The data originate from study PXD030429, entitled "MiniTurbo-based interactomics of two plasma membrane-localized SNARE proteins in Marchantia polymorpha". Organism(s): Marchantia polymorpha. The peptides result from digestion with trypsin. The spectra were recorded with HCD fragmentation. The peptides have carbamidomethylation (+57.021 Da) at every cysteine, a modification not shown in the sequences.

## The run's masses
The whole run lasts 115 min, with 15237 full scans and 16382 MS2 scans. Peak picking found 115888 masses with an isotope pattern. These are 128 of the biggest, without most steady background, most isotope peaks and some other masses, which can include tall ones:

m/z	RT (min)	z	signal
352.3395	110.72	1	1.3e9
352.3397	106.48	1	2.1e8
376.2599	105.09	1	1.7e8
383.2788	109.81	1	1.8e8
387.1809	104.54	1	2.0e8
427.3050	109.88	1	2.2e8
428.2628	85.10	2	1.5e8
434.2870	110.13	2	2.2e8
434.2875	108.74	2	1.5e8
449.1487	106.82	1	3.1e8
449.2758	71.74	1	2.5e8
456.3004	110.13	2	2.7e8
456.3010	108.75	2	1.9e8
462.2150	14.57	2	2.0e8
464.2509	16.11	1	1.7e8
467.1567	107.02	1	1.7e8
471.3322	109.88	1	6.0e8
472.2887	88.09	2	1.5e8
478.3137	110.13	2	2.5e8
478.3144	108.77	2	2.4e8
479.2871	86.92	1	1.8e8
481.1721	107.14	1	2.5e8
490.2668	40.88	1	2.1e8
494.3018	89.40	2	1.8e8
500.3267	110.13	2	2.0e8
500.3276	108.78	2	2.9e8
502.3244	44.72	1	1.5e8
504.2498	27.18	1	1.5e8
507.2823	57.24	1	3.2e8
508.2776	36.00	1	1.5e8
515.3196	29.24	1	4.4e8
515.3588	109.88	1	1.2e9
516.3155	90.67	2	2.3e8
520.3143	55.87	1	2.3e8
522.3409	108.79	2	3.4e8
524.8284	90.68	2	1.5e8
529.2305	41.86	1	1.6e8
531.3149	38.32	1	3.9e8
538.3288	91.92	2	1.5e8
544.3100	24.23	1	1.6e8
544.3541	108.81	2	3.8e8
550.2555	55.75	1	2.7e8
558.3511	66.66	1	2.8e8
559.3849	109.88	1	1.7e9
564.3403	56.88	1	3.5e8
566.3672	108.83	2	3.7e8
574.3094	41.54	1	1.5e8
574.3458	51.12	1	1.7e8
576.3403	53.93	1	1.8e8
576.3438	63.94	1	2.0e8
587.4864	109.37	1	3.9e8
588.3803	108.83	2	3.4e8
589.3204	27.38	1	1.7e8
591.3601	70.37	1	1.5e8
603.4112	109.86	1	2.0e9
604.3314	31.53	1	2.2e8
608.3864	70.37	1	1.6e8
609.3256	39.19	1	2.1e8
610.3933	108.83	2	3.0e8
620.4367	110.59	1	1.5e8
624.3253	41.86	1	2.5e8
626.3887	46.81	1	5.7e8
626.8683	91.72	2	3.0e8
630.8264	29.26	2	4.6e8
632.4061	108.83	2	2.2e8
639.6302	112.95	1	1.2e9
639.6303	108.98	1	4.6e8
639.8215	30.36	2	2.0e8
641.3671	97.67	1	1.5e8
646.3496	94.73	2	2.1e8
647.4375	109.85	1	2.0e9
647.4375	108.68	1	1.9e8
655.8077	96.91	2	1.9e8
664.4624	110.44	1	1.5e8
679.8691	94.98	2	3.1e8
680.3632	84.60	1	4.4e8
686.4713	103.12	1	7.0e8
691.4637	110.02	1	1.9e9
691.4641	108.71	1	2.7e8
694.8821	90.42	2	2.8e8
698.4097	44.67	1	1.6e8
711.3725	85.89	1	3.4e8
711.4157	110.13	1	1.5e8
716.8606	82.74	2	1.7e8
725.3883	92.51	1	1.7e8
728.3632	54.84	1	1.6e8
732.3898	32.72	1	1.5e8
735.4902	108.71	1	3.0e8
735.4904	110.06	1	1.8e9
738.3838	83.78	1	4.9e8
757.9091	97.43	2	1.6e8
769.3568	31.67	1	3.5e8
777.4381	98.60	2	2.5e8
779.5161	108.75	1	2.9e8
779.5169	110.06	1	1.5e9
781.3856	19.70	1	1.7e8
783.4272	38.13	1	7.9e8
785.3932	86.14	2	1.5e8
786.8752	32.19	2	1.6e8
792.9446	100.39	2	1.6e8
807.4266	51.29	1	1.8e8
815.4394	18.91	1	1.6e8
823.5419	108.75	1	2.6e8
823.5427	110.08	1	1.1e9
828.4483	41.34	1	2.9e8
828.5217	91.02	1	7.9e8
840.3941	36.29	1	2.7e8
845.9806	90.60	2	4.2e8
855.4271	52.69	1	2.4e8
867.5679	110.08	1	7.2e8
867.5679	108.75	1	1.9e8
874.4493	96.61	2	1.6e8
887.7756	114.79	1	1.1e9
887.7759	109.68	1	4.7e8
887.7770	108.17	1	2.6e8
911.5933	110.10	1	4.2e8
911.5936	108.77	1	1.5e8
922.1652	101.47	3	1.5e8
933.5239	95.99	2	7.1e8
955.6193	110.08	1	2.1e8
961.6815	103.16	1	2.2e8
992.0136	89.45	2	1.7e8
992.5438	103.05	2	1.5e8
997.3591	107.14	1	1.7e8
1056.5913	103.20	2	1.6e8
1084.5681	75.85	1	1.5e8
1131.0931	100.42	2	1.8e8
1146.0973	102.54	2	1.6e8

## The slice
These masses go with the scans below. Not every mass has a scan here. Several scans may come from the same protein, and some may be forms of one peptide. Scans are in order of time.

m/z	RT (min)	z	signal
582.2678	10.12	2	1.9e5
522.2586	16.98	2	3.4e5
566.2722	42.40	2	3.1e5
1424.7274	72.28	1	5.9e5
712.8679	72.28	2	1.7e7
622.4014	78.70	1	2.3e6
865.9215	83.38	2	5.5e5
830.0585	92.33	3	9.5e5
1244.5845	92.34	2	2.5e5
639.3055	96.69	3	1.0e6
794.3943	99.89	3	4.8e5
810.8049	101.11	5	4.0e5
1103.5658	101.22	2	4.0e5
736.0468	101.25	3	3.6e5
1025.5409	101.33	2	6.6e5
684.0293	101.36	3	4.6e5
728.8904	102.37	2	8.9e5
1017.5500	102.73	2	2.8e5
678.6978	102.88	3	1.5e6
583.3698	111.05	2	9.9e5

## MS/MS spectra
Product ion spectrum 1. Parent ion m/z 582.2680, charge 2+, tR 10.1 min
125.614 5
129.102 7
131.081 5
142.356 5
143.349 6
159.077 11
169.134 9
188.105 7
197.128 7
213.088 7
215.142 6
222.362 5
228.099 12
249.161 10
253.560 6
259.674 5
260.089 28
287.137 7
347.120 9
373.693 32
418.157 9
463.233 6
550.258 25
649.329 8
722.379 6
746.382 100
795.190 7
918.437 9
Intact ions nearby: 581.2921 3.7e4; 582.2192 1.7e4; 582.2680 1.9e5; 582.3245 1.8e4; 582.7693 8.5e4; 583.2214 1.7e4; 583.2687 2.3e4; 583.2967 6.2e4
Sequence: ASSGDPVSNSSR, very strong
Matched peaks: [(746.382, "y7"), (373.693, "y7^2+"), (260.089, "internal-SGD"), (550.258, "y5"), (228.099, "b3-H2O"), (159.077, "b2"), (418.157, "b5"), (169.134, "internal-PV-CO"), (347.120, "internal-SSGD"), (918.437, "y9"), (649.329, "y6"), (197.128, "internal-PV"), (213.088, "internal-DP"), (463.233, "y4"), (131.081, "a2")]

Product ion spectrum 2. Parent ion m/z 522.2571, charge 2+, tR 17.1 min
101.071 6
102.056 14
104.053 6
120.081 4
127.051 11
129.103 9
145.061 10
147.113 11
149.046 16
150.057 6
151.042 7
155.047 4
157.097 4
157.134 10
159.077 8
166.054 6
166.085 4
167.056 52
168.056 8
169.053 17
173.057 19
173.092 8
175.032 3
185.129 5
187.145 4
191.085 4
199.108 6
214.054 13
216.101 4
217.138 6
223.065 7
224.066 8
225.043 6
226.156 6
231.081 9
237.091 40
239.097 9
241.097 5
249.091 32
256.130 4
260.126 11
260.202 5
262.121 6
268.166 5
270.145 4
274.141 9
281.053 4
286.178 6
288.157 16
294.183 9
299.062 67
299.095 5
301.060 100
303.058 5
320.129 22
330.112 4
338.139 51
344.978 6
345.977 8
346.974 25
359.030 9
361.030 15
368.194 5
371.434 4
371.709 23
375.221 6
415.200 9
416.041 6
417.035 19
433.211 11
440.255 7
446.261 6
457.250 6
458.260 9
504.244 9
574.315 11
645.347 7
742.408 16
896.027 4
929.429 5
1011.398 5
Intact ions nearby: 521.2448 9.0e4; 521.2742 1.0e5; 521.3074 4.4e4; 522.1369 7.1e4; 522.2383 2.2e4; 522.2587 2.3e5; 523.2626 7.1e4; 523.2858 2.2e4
Sequence: GDEPAGAAVEK, moderate
Matched peaks: [(371.709, "y8^2+"), (173.057, "b2"), (742.408, "y8"), (102.056, "imm E"), (147.113, "y1"), (574.315, "y6"), (145.061, "a2"), (129.103, "y1-H2O"), (645.347, "y7"), (375.221, "y3"), (446.261, "y4"), (155.047, "b2-H2O")]

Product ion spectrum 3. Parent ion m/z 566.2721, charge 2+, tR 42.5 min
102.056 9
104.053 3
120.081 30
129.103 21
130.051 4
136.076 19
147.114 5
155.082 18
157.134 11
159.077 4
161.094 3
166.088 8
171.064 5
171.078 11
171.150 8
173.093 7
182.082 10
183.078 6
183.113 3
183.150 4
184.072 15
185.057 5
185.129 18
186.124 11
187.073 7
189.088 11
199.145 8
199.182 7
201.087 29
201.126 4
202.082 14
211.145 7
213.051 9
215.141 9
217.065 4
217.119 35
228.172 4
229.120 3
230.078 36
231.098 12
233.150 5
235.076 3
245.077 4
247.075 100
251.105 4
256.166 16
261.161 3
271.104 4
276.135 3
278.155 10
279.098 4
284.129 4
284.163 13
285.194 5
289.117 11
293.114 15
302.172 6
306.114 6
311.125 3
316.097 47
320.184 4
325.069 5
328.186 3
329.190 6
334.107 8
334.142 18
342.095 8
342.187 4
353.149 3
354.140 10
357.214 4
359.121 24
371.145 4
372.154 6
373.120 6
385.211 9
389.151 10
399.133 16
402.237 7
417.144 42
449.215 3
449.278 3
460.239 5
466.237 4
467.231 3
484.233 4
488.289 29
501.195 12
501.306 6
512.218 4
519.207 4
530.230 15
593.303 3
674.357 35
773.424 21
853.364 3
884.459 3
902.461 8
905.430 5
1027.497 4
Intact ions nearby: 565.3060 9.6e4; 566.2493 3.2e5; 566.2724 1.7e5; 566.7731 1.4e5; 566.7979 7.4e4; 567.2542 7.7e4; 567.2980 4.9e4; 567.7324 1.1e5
Sequence: NDEVGEPLMK, strong
Matched peaks: [(230.078, "b2"), (674.357, "y6"), (488.289, "y4"), (359.121, "b3"), (773.424, "y7"), (129.103, "y1-H2O"), (202.082, "a2"), (278.155, "y2"), (213.051, "b2-NH3"), (102.056, "imm E"), (902.461, "y8"), (342.095, "b3-NH3"), (147.114, "y1"), (104.053, "imm M"), (884.459, "y8-H2O")]

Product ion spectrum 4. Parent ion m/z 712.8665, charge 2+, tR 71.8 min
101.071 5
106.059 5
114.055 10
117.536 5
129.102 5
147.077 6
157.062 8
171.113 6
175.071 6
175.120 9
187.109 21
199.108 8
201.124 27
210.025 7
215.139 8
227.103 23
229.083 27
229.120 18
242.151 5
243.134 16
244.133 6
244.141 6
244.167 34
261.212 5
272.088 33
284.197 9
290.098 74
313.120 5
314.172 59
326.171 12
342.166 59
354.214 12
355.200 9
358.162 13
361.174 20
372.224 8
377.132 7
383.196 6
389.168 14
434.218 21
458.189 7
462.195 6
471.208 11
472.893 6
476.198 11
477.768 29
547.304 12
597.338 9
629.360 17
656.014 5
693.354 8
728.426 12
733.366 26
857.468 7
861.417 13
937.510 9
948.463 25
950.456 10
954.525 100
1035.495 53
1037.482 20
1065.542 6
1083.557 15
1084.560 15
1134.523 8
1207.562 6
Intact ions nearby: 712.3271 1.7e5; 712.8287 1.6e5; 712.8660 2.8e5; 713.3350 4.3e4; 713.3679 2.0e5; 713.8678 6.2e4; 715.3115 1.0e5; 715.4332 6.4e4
Sequence: [Acetyl]-ADIEPEVGTVQPK, very strong
Matched peaks: [(954.525, "y9"), (342.166, "b3"), (314.172, "a3"), (1035.495, "b10-H2O"), (244.167, "y2"), (477.768, "y9^2+"), (201.124, "internal-TV"), (229.083, "b2"), (227.103, "internal-EP"), (229.120, "internal-DI"), (629.360, "y6"), (243.134, "internal-IE"), (1084.560, "y10 iso1"), (1083.557, "y10"), (358.162, "internal-DIE"), (354.214, "y3-H2O"), (326.171, "internal-PEV"), (728.426, "y7"), (471.208, "b4"), (114.055, "b1"), (355.200, "y3-NH3"), (937.510, "y9-NH3"), (199.108, "internal-EP-CO"), (215.139, "internal-IE-CO"), (372.224, "y3"), (857.468, "y8"), (1065.542, "y10-H2O"), (129.102, "y1-H2O"), (101.071, "imm Q")]
Probably co-isolated: SSDVSSQGEIGMAR [z=2] - b2 175.071, y1 175.120, b3 290.098, b4 389.168, y4 434.218, b5 476.198, y5 547.304, y7 733.366, y9 948.463

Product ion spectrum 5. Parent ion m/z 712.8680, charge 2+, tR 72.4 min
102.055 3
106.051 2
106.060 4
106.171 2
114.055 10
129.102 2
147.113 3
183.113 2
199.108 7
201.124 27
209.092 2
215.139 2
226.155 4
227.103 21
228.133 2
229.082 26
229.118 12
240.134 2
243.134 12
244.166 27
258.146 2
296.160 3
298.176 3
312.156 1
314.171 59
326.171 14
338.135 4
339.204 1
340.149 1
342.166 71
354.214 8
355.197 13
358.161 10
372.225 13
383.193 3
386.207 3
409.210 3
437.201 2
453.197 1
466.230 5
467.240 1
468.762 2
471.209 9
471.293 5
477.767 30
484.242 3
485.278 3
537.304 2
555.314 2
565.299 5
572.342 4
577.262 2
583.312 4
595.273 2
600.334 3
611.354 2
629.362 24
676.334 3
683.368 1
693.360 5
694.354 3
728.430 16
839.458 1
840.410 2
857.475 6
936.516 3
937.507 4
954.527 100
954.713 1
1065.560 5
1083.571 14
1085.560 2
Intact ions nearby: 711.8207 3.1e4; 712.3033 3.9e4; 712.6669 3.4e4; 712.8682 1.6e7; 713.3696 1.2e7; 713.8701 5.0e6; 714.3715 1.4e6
The same precursor as scan 4. Recurring here: that scan's y2, y3, y6, y7, y8, y9, y9^2+ and y10.
Sequence: [Acetyl]-ADIEPEVGTVQPK, very strong
Matched peaks: [(954.527, "y9"), (342.166, "b3"), (314.171, "a3"), (477.767, "y9^2+"), (244.166, "y2"), (201.124, "internal-TV"), (229.082, "b2"), (629.362, "y6"), (227.103, "internal-EP"), (728.430, "y7"), (1083.571, "y10"), (326.171, "internal-PEV"), (372.225, "y3"), (355.197, "y3-NH3"), (229.118, "internal-DI"), (243.134, "internal-IE"), (114.055, "b1"), (358.161, "internal-DIE"), (471.209, "b4"), (354.214, "y3-H2O"), (199.108, "internal-EP-CO"), (857.475, "y8"), (1065.560, "y10-H2O"), (471.293, "y4"), (583.312, "internal-PEVGTV"), (226.155, "y2-H2O"), (937.507, "y9-NH3"), (572.342, "y5"), (383.193, "internal-PEVG"), (484.242, "internal-PEVGT"), (147.113, "y1"), (936.516, "y9-H2O"), (102.055, "imm E"), (386.207, "internal-GTVQ"), (129.102, "y1-H2O"), (240.134, "internal-VGT-H2O"), (183.113, "internal-TV-H2O"), (209.092, "internal-EP-H2O"), (228.133, "internal-VQ"), (215.139, "internal-IE-CO"), (468.762, "y9-H2O^2+"), (555.314, "y5-NH3"), (258.146, "internal-VGT"), (611.354, "y6-H2O"), (453.197, "b4-H2O"), (839.458, "y8-H2O"), (340.149, "internal-DIE-H2O")]

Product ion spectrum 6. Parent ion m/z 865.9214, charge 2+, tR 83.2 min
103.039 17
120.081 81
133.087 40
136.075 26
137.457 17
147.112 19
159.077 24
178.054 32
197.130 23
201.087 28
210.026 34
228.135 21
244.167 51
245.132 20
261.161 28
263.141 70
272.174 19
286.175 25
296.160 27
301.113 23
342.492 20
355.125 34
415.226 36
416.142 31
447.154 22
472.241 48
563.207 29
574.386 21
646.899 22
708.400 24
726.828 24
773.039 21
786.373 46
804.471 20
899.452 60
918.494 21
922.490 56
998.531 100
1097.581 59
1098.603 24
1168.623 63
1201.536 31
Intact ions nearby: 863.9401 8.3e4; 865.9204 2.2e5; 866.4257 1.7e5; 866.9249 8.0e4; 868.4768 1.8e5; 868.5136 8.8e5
Sequence: FDDNAAVVINQEGNPK, very strong
Matched peaks: [(998.531, "y9"), (120.081, "imm F"), (1168.623, "y11"), (899.452, "y8"), (1097.581, "y10"), (244.167, "y2"), (786.373, "y7"), (415.226, "y4"), (416.142, "internal-DDNA"), (563.207, "b5"), (301.113, "internal-DNA"), (147.112, "y1")]

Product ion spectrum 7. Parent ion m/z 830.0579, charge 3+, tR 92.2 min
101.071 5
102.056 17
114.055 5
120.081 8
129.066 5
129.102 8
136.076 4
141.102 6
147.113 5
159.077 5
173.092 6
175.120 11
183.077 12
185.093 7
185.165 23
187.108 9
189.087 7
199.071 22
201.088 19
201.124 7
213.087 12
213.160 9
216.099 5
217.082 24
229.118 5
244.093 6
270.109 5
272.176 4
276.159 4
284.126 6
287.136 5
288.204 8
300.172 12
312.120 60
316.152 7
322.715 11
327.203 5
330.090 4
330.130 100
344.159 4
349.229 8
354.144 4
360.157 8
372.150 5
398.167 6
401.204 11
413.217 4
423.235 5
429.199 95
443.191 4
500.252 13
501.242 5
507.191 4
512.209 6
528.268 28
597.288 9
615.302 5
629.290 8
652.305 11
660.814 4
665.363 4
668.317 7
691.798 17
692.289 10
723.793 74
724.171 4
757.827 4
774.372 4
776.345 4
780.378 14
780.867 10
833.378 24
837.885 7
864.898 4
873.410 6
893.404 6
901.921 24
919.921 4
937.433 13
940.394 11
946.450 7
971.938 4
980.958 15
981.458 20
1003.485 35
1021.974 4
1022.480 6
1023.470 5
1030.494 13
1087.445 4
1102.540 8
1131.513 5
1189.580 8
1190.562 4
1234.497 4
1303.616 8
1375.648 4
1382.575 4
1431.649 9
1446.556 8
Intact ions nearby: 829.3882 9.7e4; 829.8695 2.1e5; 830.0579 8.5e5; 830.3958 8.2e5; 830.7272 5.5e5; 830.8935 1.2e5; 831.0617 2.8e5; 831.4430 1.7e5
Sequence: [Acetyl]-ASEVVSAGADGAGANSVGLGFESHEK, very strong
Matched peaks: [(330.130, "b3"), (429.199, "b4"), (312.120, "b3-H2O"), (1003.485, "y9"), (528.268, "b5"), (833.378, "y7"), (217.082, "internal-SE"), (901.921, "y19^2+"), (199.071, "internal-SE-H2O"), (981.458, "y21^2+ iso1"), (201.088, "b2"), (102.056, "imm E"), (980.958, "y21^2+"), (780.378, "y16^2+"), (500.252, "y4"), (937.433, "y20^2+"), (1030.494, "y22^2+"), (183.077, "b2-H2O"), (652.305, "y12^2+"), (401.204, "a4"), (597.288, "b6-H2O"), (187.108, "internal-VS"), (1189.580, "y11"), (1102.540, "y10"), (1303.616, "y12"), (120.081, "imm F"), (629.290, "y5"), (129.102, "y1-H2O"), (668.317, "b7-H2O"), (316.152, "internal-SEV"), (946.450, "y8"), (837.885, "y17^2+"), (201.124, "internal-EV-CO"), (189.087, "internal-SE-CO"), (173.092, "a2"), (1022.480, "y22-NH3^2+ iso1"), (873.410, "y18^2+"), (893.404, "y19-NH3^2+"), (244.093, "internal-GAD"), (229.118, "internal-EV"), (216.099, "internal-SAG"), (147.113, "y1"), (287.136, "internal-SAGA"), (129.066, "internal-AG"), (327.203, "internal-VGLG"), (101.071, "internal-AG-CO"), (114.055, "b1"), (615.302, "b6"), (159.077, "internal-SA"), (776.345, "y6"), (864.898, "y18-NH3^2+"), (971.938, "y21-H2O^2+"), (413.217, "y3"), (354.144, "internal-ESH"), (276.159, "y2"), (1021.974, "y22-NH3^2+")]

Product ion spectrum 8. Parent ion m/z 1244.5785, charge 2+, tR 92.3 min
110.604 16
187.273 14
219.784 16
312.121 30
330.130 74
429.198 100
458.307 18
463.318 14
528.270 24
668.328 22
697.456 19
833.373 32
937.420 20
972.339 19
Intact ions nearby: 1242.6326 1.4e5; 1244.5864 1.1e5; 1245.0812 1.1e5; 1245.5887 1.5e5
The same neutral mass as scan 7, in a different charge state and at about the same time. The peaks in common include scan 7's b3, b4, b5, y7 and y20^2+.
Sequence: [Acetyl]-ASEVVSAGADGAGANSVGLGFESHEK, weak
Matched peaks: [(429.198, "b4"), (330.130, "b3"), (833.373, "y7"), (312.121, "b3-H2O"), (528.270, "b5"), (668.328, "b7-H2O"), (937.420, "y20^2+")]

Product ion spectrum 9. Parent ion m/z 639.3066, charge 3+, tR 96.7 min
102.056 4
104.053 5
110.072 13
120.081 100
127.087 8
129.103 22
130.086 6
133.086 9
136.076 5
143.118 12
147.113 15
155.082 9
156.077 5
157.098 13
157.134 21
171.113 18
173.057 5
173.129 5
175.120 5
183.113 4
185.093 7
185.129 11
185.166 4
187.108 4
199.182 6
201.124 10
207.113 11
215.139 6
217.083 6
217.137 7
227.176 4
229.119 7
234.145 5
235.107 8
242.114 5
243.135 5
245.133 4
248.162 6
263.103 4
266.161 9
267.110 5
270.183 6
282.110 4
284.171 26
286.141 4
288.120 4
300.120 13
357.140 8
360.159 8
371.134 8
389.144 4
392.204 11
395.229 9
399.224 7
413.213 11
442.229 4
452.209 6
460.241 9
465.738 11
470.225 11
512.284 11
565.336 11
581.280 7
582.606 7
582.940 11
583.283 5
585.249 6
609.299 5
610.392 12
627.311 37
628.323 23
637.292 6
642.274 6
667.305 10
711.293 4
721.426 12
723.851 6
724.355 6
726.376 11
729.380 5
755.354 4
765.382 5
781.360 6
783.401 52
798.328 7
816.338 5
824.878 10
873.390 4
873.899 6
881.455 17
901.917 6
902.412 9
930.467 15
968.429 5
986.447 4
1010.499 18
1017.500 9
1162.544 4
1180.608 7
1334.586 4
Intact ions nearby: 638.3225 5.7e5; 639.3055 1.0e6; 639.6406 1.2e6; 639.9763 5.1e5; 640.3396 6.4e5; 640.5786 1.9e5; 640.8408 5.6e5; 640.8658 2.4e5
Sequence: LGPSDLGDGSSFGVDVEHK, very strong
Matched peaks: [(120.081, "imm F"), (783.401, "y7"), (627.311, "y5"), (284.171, "y2"), (129.103, "y1-H2O"), (171.113, "b2"), (147.113, "y1"), (930.467, "y8"), (300.120, "internal-PSD"), (157.098, "internal-GV"), (110.072, "imm H"), (143.118, "a2"), (413.213, "y3"), (465.738, "y8^2+"), (582.940, "y17^3+ iso1"), (392.204, "y7^2+"), (726.376, "y6"), (512.284, "y4"), (470.225, "b5"), (207.113, "y3^2+"), (201.124, "internal-DL-CO"), (667.305, "y13^2+"), (824.878, "y16^2+"), (266.161, "y2-H2O"), (155.082, "internal-GP"), (902.412, "y18^2+ iso1"), (1017.500, "y9"), (357.140, "internal-GPSD"), (127.087, "internal-GP-CO"), (235.107, "internal-SF"), (185.093, "internal-PS"), (582.606, "y17^3+"), (581.280, "y11^2+"), (229.119, "internal-DL"), (724.355, "y14^2+ iso1"), (781.360, "y15^2+"), (585.249, "internal-PSDLGD"), (723.851, "y14^2+"), (130.086, "y1-NH3"), (901.917, "y18^2+"), (968.429, "b11-H2O"), (242.114, "internal-GPS"), (173.057, "internal-GD"), (267.110, "internal-EH"), (609.299, "y5-H2O"), (442.229, "a5"), (286.141, "internal-DLG"), (755.354, "b8"), (102.056, "imm E"), (282.110, "internal-PSD-H2O"), (986.447, "b11")]

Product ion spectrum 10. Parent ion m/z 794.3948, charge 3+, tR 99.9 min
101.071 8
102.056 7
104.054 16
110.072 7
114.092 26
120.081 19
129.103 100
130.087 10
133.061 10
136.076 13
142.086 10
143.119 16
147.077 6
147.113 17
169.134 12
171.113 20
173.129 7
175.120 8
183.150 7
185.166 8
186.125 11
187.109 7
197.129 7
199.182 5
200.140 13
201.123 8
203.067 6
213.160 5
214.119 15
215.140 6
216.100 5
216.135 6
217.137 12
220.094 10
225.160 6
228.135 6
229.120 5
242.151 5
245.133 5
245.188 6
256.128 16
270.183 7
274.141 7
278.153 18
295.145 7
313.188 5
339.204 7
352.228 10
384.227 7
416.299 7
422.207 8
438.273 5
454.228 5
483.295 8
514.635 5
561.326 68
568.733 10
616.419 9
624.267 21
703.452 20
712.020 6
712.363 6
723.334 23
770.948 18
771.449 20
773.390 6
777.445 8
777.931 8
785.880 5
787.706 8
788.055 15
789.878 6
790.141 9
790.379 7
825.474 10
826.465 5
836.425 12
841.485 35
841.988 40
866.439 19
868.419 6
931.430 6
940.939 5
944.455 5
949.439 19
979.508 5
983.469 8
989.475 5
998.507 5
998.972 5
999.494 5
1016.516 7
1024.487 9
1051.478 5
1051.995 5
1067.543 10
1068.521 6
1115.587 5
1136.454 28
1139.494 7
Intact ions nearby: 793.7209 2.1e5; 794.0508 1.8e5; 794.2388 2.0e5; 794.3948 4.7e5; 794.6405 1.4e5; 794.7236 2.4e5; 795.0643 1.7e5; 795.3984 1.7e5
Sequence: GLVNVIESKDSVDGMLVSDGSMK at M+1, very strong
Matched peaks: [(129.103, "y1-H2O"), (723.334, "y7"), (624.267, "y6"), (171.113, "b2"), (949.439, "y18^2+"), (278.153, "y2"), (147.113, "y1"), (104.054, "imm M"), (143.119, "a2"), (788.055, "precursor-H2O^3+"), (836.425, "y8"), (130.087, "y1-NH3"), (1024.487, "y10"), (422.207, "y4"), (483.295, "b5"), (102.056, "imm E"), (1139.494, "y11"), (384.227, "b4"), (270.183, "b3"), (999.494, "b20-H2O^2+"), (313.188, "internal-VNV"), (998.972, "y19^2+"), (940.939, "y18-NH3^2+")]

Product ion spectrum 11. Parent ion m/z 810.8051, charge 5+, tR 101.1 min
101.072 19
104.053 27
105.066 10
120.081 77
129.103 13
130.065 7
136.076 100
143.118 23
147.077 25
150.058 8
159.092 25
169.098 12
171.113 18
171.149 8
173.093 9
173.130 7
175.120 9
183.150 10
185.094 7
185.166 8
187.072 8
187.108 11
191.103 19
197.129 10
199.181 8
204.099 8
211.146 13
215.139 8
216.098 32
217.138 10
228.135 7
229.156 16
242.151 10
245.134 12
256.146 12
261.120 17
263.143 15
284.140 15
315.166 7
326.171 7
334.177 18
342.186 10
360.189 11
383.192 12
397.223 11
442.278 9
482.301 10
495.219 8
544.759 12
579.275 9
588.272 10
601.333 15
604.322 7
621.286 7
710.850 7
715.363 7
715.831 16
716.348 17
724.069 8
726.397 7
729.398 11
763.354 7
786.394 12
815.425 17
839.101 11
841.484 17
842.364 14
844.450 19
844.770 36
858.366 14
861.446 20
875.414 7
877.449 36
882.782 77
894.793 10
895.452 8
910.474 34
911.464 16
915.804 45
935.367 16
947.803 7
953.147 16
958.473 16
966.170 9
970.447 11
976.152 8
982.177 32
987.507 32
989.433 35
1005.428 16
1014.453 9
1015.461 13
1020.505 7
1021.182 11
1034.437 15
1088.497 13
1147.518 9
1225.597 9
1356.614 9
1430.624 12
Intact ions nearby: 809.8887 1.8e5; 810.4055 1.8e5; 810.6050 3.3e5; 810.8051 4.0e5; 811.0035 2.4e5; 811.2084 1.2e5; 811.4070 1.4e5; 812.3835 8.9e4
Sequence: MPTPVDSGGFVSQVDSSGDGLRPLPSVMHPSRPPIM[Oxidation]QR at M+2, very weak; else MPTPVDSGGFVSQVDSSGDGLRPLPSVM[Oxidation]HPSRPPIMQR at M+2, very weak
Matched peaks, assuming the first: [(120.081, "imm F"), (882.782, "y24^3+"), (915.804, "y25^3+"), (989.433, "b10"), (987.507, "y27^3+"), (104.053, "imm M"), (101.072, "imm Q"), (844.450, "y23^3+"), (334.177, "y8^3+"), (815.425, "y22^3+"), (958.473, "y26^3+"), (842.364, "b9"), (1088.497, "b11"), (175.120, "y1"), (1020.505, "y28^3+"), (315.166, "internal-VSQ")]

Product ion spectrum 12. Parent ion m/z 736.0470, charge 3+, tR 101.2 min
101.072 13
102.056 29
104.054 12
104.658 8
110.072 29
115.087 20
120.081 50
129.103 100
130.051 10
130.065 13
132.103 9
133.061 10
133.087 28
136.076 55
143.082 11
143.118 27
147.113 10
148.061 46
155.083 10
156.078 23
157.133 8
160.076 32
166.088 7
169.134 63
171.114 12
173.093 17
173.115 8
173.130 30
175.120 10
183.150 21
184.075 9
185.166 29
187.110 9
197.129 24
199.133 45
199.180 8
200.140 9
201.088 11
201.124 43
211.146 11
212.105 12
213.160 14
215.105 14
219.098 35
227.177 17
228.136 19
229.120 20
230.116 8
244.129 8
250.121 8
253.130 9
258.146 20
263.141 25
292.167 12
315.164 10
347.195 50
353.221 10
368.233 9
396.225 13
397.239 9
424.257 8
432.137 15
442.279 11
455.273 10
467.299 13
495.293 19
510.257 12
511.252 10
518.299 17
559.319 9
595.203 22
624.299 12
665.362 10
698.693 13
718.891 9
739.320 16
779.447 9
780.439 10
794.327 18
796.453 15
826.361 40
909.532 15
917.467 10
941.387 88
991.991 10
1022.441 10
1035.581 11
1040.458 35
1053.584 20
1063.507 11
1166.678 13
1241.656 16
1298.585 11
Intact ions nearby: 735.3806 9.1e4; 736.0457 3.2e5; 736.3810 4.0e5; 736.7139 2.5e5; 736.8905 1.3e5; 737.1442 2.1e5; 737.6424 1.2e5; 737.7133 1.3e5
Sequence: AAGPVVTSLLSGLVDSDNYKAE, very strong
Matched peaks: [(941.387, "y8"), (136.076, "imm Y"), (347.195, "y3"), (148.061, "y1"), (826.361, "y7"), (1040.458, "y9"), (219.098, "y2"), (102.056, "imm E"), (1053.584, "b12"), (258.146, "internal-LSG"), (115.087, "a2"), (495.293, "b6"), (739.320, "y6"), (796.453, "b9"), (909.532, "b10"), (432.137, "internal-DSDN"), (396.225, "b5"), (1166.678, "b13"), (467.299, "a6"), (510.257, "y4"), (624.299, "y5"), (143.082, "b2"), (1035.581, "b12-H2O"), (201.088, "y2-H2O"), (1022.441, "y9-H2O"), (353.221, "internal-GPVV"), (130.051, "y1-H2O"), (665.362, "b8-H2O"), (368.233, "a5")]

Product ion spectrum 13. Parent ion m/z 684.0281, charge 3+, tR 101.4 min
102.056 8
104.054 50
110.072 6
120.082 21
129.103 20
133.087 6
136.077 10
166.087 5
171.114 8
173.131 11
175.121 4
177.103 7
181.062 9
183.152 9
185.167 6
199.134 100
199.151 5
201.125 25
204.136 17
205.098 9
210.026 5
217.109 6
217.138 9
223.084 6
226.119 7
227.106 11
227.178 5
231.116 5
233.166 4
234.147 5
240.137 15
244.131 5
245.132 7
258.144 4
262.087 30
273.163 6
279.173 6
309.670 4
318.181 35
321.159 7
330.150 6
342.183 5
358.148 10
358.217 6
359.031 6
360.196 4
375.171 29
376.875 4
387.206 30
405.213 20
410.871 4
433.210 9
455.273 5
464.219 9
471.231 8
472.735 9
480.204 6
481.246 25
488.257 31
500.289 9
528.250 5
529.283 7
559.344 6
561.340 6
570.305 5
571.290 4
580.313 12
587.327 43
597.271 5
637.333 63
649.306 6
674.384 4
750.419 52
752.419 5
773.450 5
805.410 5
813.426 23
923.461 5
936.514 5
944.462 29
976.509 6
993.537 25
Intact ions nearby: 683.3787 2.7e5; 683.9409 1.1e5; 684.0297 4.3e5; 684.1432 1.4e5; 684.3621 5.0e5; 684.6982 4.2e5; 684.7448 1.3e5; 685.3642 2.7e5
Sequence: NM[Oxidation]IIVPEMIGSVIGVYNGK, very strong
Matched peaks: [(637.333, "y6"), (750.419, "y7"), (104.054, "imm M"), (587.327, "b5"), (318.181, "y3"), (488.257, "b4"), (262.087, "b2"), (944.462, "b8"), (375.171, "b3"), (481.246, "y4"), (993.537, "y10"), (813.426, "b7"), (129.103, "y1-H2O"), (204.136, "y2"), (240.137, "internal-IGS-H2O"), (580.313, "y5"), (227.106, "internal-PE"), (358.148, "b3-NH3"), (136.077, "imm Y"), (217.138, "internal-MI-CO"), (464.219, "y4-NH3"), (171.114, "internal-IG"), (102.056, "imm E"), (471.231, "b4-NH3"), (245.132, "internal-MI"), (226.119, "internal-GSV-H2O"), (976.509, "y10-NH3"), (227.178, "internal-II"), (244.131, "internal-GSV"), (528.250, "internal-PEMIG"), (570.305, "b5-NH3"), (936.514, "y9"), (258.144, "internal-IGS")]

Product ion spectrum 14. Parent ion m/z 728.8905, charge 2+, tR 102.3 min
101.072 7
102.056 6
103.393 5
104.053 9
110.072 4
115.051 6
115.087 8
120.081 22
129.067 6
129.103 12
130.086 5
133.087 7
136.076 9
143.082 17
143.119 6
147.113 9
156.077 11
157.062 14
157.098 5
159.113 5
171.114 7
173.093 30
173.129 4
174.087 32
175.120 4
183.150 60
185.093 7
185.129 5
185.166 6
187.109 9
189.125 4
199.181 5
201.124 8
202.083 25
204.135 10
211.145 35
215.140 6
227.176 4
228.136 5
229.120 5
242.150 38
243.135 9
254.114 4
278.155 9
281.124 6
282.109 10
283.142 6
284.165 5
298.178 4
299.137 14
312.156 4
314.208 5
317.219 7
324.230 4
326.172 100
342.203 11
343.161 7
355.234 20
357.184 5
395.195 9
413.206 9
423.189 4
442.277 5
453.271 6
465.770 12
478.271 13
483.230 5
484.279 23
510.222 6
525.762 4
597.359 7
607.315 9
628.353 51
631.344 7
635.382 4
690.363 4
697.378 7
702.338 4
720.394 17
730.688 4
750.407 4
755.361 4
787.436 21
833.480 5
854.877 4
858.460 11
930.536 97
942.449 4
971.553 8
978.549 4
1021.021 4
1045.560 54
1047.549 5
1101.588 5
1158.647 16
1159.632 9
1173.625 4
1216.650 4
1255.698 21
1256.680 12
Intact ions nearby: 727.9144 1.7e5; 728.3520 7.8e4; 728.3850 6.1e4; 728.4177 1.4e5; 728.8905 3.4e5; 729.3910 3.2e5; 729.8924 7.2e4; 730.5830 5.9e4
Sequence: NSPLDPILESLMK, very strong
Matched peaks: [(326.172, "internal-PLD"), (930.536, "y8"), (1045.560, "y9"), (628.353, "y11^2+"), (174.087, "a2"), (202.083, "b2"), (1255.698, "y11"), (720.394, "y6"), (1158.647, "y10"), (299.137, "b3"), (478.271, "y4"), (465.770, "y8^2+"), (129.103, "y1-H2O"), (282.109, "b3-NH3"), (147.113, "y1"), (278.155, "y2"), (413.206, "internal-SPLD"), (104.053, "imm M"), (607.315, "y5"), (395.195, "b4-NH3"), (453.271, "internal-PILE"), (510.222, "b5-NH3"), (281.124, "b3-H2O"), (102.056, "imm E"), (833.480, "y7"), (130.086, "y1-NH3"), (298.178, "internal-SPL"), (324.230, "internal-PIL")]

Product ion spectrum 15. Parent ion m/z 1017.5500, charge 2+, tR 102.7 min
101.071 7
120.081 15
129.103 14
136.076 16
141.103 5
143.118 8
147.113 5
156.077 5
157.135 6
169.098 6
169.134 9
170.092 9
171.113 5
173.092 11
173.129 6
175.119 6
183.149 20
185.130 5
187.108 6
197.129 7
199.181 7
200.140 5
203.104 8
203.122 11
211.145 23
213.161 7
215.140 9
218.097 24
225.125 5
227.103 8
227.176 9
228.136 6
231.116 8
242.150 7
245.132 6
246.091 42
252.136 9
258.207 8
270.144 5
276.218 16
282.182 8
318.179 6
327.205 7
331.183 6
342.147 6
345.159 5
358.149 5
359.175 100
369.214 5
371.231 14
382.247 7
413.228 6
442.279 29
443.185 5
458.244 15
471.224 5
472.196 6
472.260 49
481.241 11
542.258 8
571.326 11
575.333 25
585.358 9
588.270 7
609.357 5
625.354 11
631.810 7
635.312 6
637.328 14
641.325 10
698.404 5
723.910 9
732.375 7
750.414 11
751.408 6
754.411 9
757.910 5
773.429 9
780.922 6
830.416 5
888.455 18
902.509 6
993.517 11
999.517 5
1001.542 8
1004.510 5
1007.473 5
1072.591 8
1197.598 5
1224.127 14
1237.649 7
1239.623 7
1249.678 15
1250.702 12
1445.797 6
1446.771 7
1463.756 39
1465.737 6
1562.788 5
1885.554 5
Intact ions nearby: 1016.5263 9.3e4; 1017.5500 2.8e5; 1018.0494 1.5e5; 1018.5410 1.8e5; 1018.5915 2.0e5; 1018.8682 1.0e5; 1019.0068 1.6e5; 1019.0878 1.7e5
Compared with scan 13, the neutral mass is about 15.98 Da lighter. Recurring here: scan 13's y3, y4, y6 and y7.
Sequence: NMIIVPEMIGSVIGVYNGK, strong
Matched peaks: [(359.175, "b3"), (472.260, "b4"), (246.091, "b2"), (1463.756, "y14"), (218.097, "a2"), (136.076, "imm Y"), (637.328, "y6"), (129.103, "y1-H2O"), (750.414, "y7"), (481.241, "y4"), (571.326, "b5"), (732.375, "y14^2+"), (1237.649, "y12"), (331.183, "a3"), (187.108, "y2-NH3"), (342.147, "b3-NH3"), (318.179, "y3"), (147.113, "y1"), (471.224, "internal-PEMI")]

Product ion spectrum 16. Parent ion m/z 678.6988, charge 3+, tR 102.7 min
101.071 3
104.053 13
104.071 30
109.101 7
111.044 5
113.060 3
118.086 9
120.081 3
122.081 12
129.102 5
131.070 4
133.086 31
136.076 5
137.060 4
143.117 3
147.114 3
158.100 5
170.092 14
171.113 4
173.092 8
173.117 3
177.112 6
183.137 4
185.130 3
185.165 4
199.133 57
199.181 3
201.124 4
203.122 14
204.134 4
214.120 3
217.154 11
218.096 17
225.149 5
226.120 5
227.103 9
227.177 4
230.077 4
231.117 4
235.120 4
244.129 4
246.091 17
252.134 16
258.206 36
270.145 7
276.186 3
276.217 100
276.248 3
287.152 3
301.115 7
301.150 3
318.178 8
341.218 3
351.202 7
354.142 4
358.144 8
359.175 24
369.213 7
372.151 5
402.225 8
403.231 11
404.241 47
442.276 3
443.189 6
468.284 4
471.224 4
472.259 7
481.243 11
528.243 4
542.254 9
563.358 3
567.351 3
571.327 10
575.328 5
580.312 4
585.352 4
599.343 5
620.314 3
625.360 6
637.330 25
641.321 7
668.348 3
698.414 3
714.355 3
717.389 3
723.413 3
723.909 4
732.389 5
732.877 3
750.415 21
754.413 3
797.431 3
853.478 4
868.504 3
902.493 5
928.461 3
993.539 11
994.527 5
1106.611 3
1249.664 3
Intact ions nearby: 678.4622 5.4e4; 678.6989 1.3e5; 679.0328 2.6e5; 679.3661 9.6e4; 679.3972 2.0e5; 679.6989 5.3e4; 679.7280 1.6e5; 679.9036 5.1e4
The same neutral mass as scan 15, in a different charge state and at about the same time. Recurring here: that scan's b4, b5, y1, y3, y4, y6, y7 and y14^2+.
Sequence: NMIIVPEMIGSVIGVYNGK, very strong
Matched peaks: [(637.330, "y6"), (359.175, "b3"), (750.415, "y7"), (218.096, "a2"), (246.091, "b2"), (104.053, "imm M"), (481.243, "y4"), (993.539, "y10"), (571.327, "b5"), (358.144, "internal-PEM"), (318.178, "y3"), (472.259, "b4"), (129.102, "y1-H2O"), (226.120, "internal-GSV-H2O"), (136.076, "imm Y"), (732.389, "y14^2+"), (580.312, "y5"), (244.129, "internal-GSV"), (471.224, "internal-PEMI"), (204.134, "y2"), (928.461, "b8"), (301.150, "y3-NH3"), (147.114, "y1"), (1106.611, "y11"), (620.314, "y6-NH3"), (797.431, "b7")]

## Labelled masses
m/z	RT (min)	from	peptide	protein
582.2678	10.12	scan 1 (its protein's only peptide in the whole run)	ASSGDPVSNSSR	LsmAD domain-containing protein (A0AAF6BZX9) (rests on one peptide)
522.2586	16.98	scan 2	GDEPAGAAVEK (uncertain)	DUF1995 domain-containing protein (A0A176WGM7), if the peptide is right
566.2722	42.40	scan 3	NDEVGEPLMK	CCT domain-containing protein (A0A176W0G3)
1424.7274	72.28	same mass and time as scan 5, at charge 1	[Acetyl]-ADIEPEVGTVQPK	40S ribosomal protein S15 (A0AAF6B0Y3)
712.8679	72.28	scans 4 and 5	[Acetyl]-ADIEPEVGTVQPK	40S ribosomal protein S15 (A0AAF6B0Y3)
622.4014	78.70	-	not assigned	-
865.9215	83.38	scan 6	FDDNAAVVINQEGNPK	rpl14
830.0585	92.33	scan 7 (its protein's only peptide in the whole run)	[Acetyl]-ASEVVSAGADGAGANSVGLGFESHEK	DNA/RNA-binding protein Alba-like domain-containing protein (A0A176VSQ9) (rests on one peptide)
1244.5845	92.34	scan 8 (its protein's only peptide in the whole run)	[Acetyl]-ASEVVSAGADGAGANSVGLGFESHEK (uncertain)	DNA/RNA-binding protein Alba-like domain-containing protein (A0A176VSQ9), if the peptide is right (rests on one peptide)
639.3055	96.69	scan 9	LGPSDLGDGSSFGVDVEHK	CCT domain-containing protein (A0A176W0G3)
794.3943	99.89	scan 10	GLVNVIESKDSVDGMLVSDGSMK at M+1	CCT domain-containing protein (A0A176W0G3)
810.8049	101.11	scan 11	MPTPVDSGGFVSQVDSSGDGLRPLPSVMHPSRPPIM[Oxidation]QR at M+2 (only a guess)	CCT domain-containing protein (A0A176W0G3), if the peptide is right
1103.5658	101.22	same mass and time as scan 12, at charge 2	AAGPVVTSLLSGLVDSDNYKAE	DUF1995 domain-containing protein (A0A176WGM7)
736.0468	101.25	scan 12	AAGPVVTSLLSGLVDSDNYKAE	DUF1995 domain-containing protein (A0A176WGM7)
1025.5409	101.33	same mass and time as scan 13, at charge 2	NM[Oxidation]IIVPEMIGSVIGVYNGK	40S ribosomal protein S15 (A0AAF6B0Y3)
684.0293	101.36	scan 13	NM[Oxidation]IIVPEMIGSVIGVYNGK	40S ribosomal protein S15 (A0AAF6B0Y3)
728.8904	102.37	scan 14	NSPLDPILESLMK	Remorin C-terminal domain-containing protein (A0A2R6WCS5)
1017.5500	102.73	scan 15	NMIIVPEMIGSVIGVYNGK	40S ribosomal protein S15 (A0AAF6B0Y3)
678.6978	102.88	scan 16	NMIIVPEMIGSVIGVYNGK	40S ribosomal protein S15 (A0AAF6B0Y3)
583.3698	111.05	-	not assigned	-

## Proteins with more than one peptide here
- Scans 3, 9 and 10: 3 peptides of CCT domain-containing protein (AXG93_4368s1460, A0A176W0G3). These scans cover residues 70-88, 274-296 and 502-511 of its 575 residues. Scan 11 may belong here too.
- Scans 4, 5, 13, 15 and 16: 2 peptides of 40S ribosomal protein S15 (Mp_3g15000, A0AAF6B0Y3). These scans cover residues 62-74 and 148-166 of its 211 residues.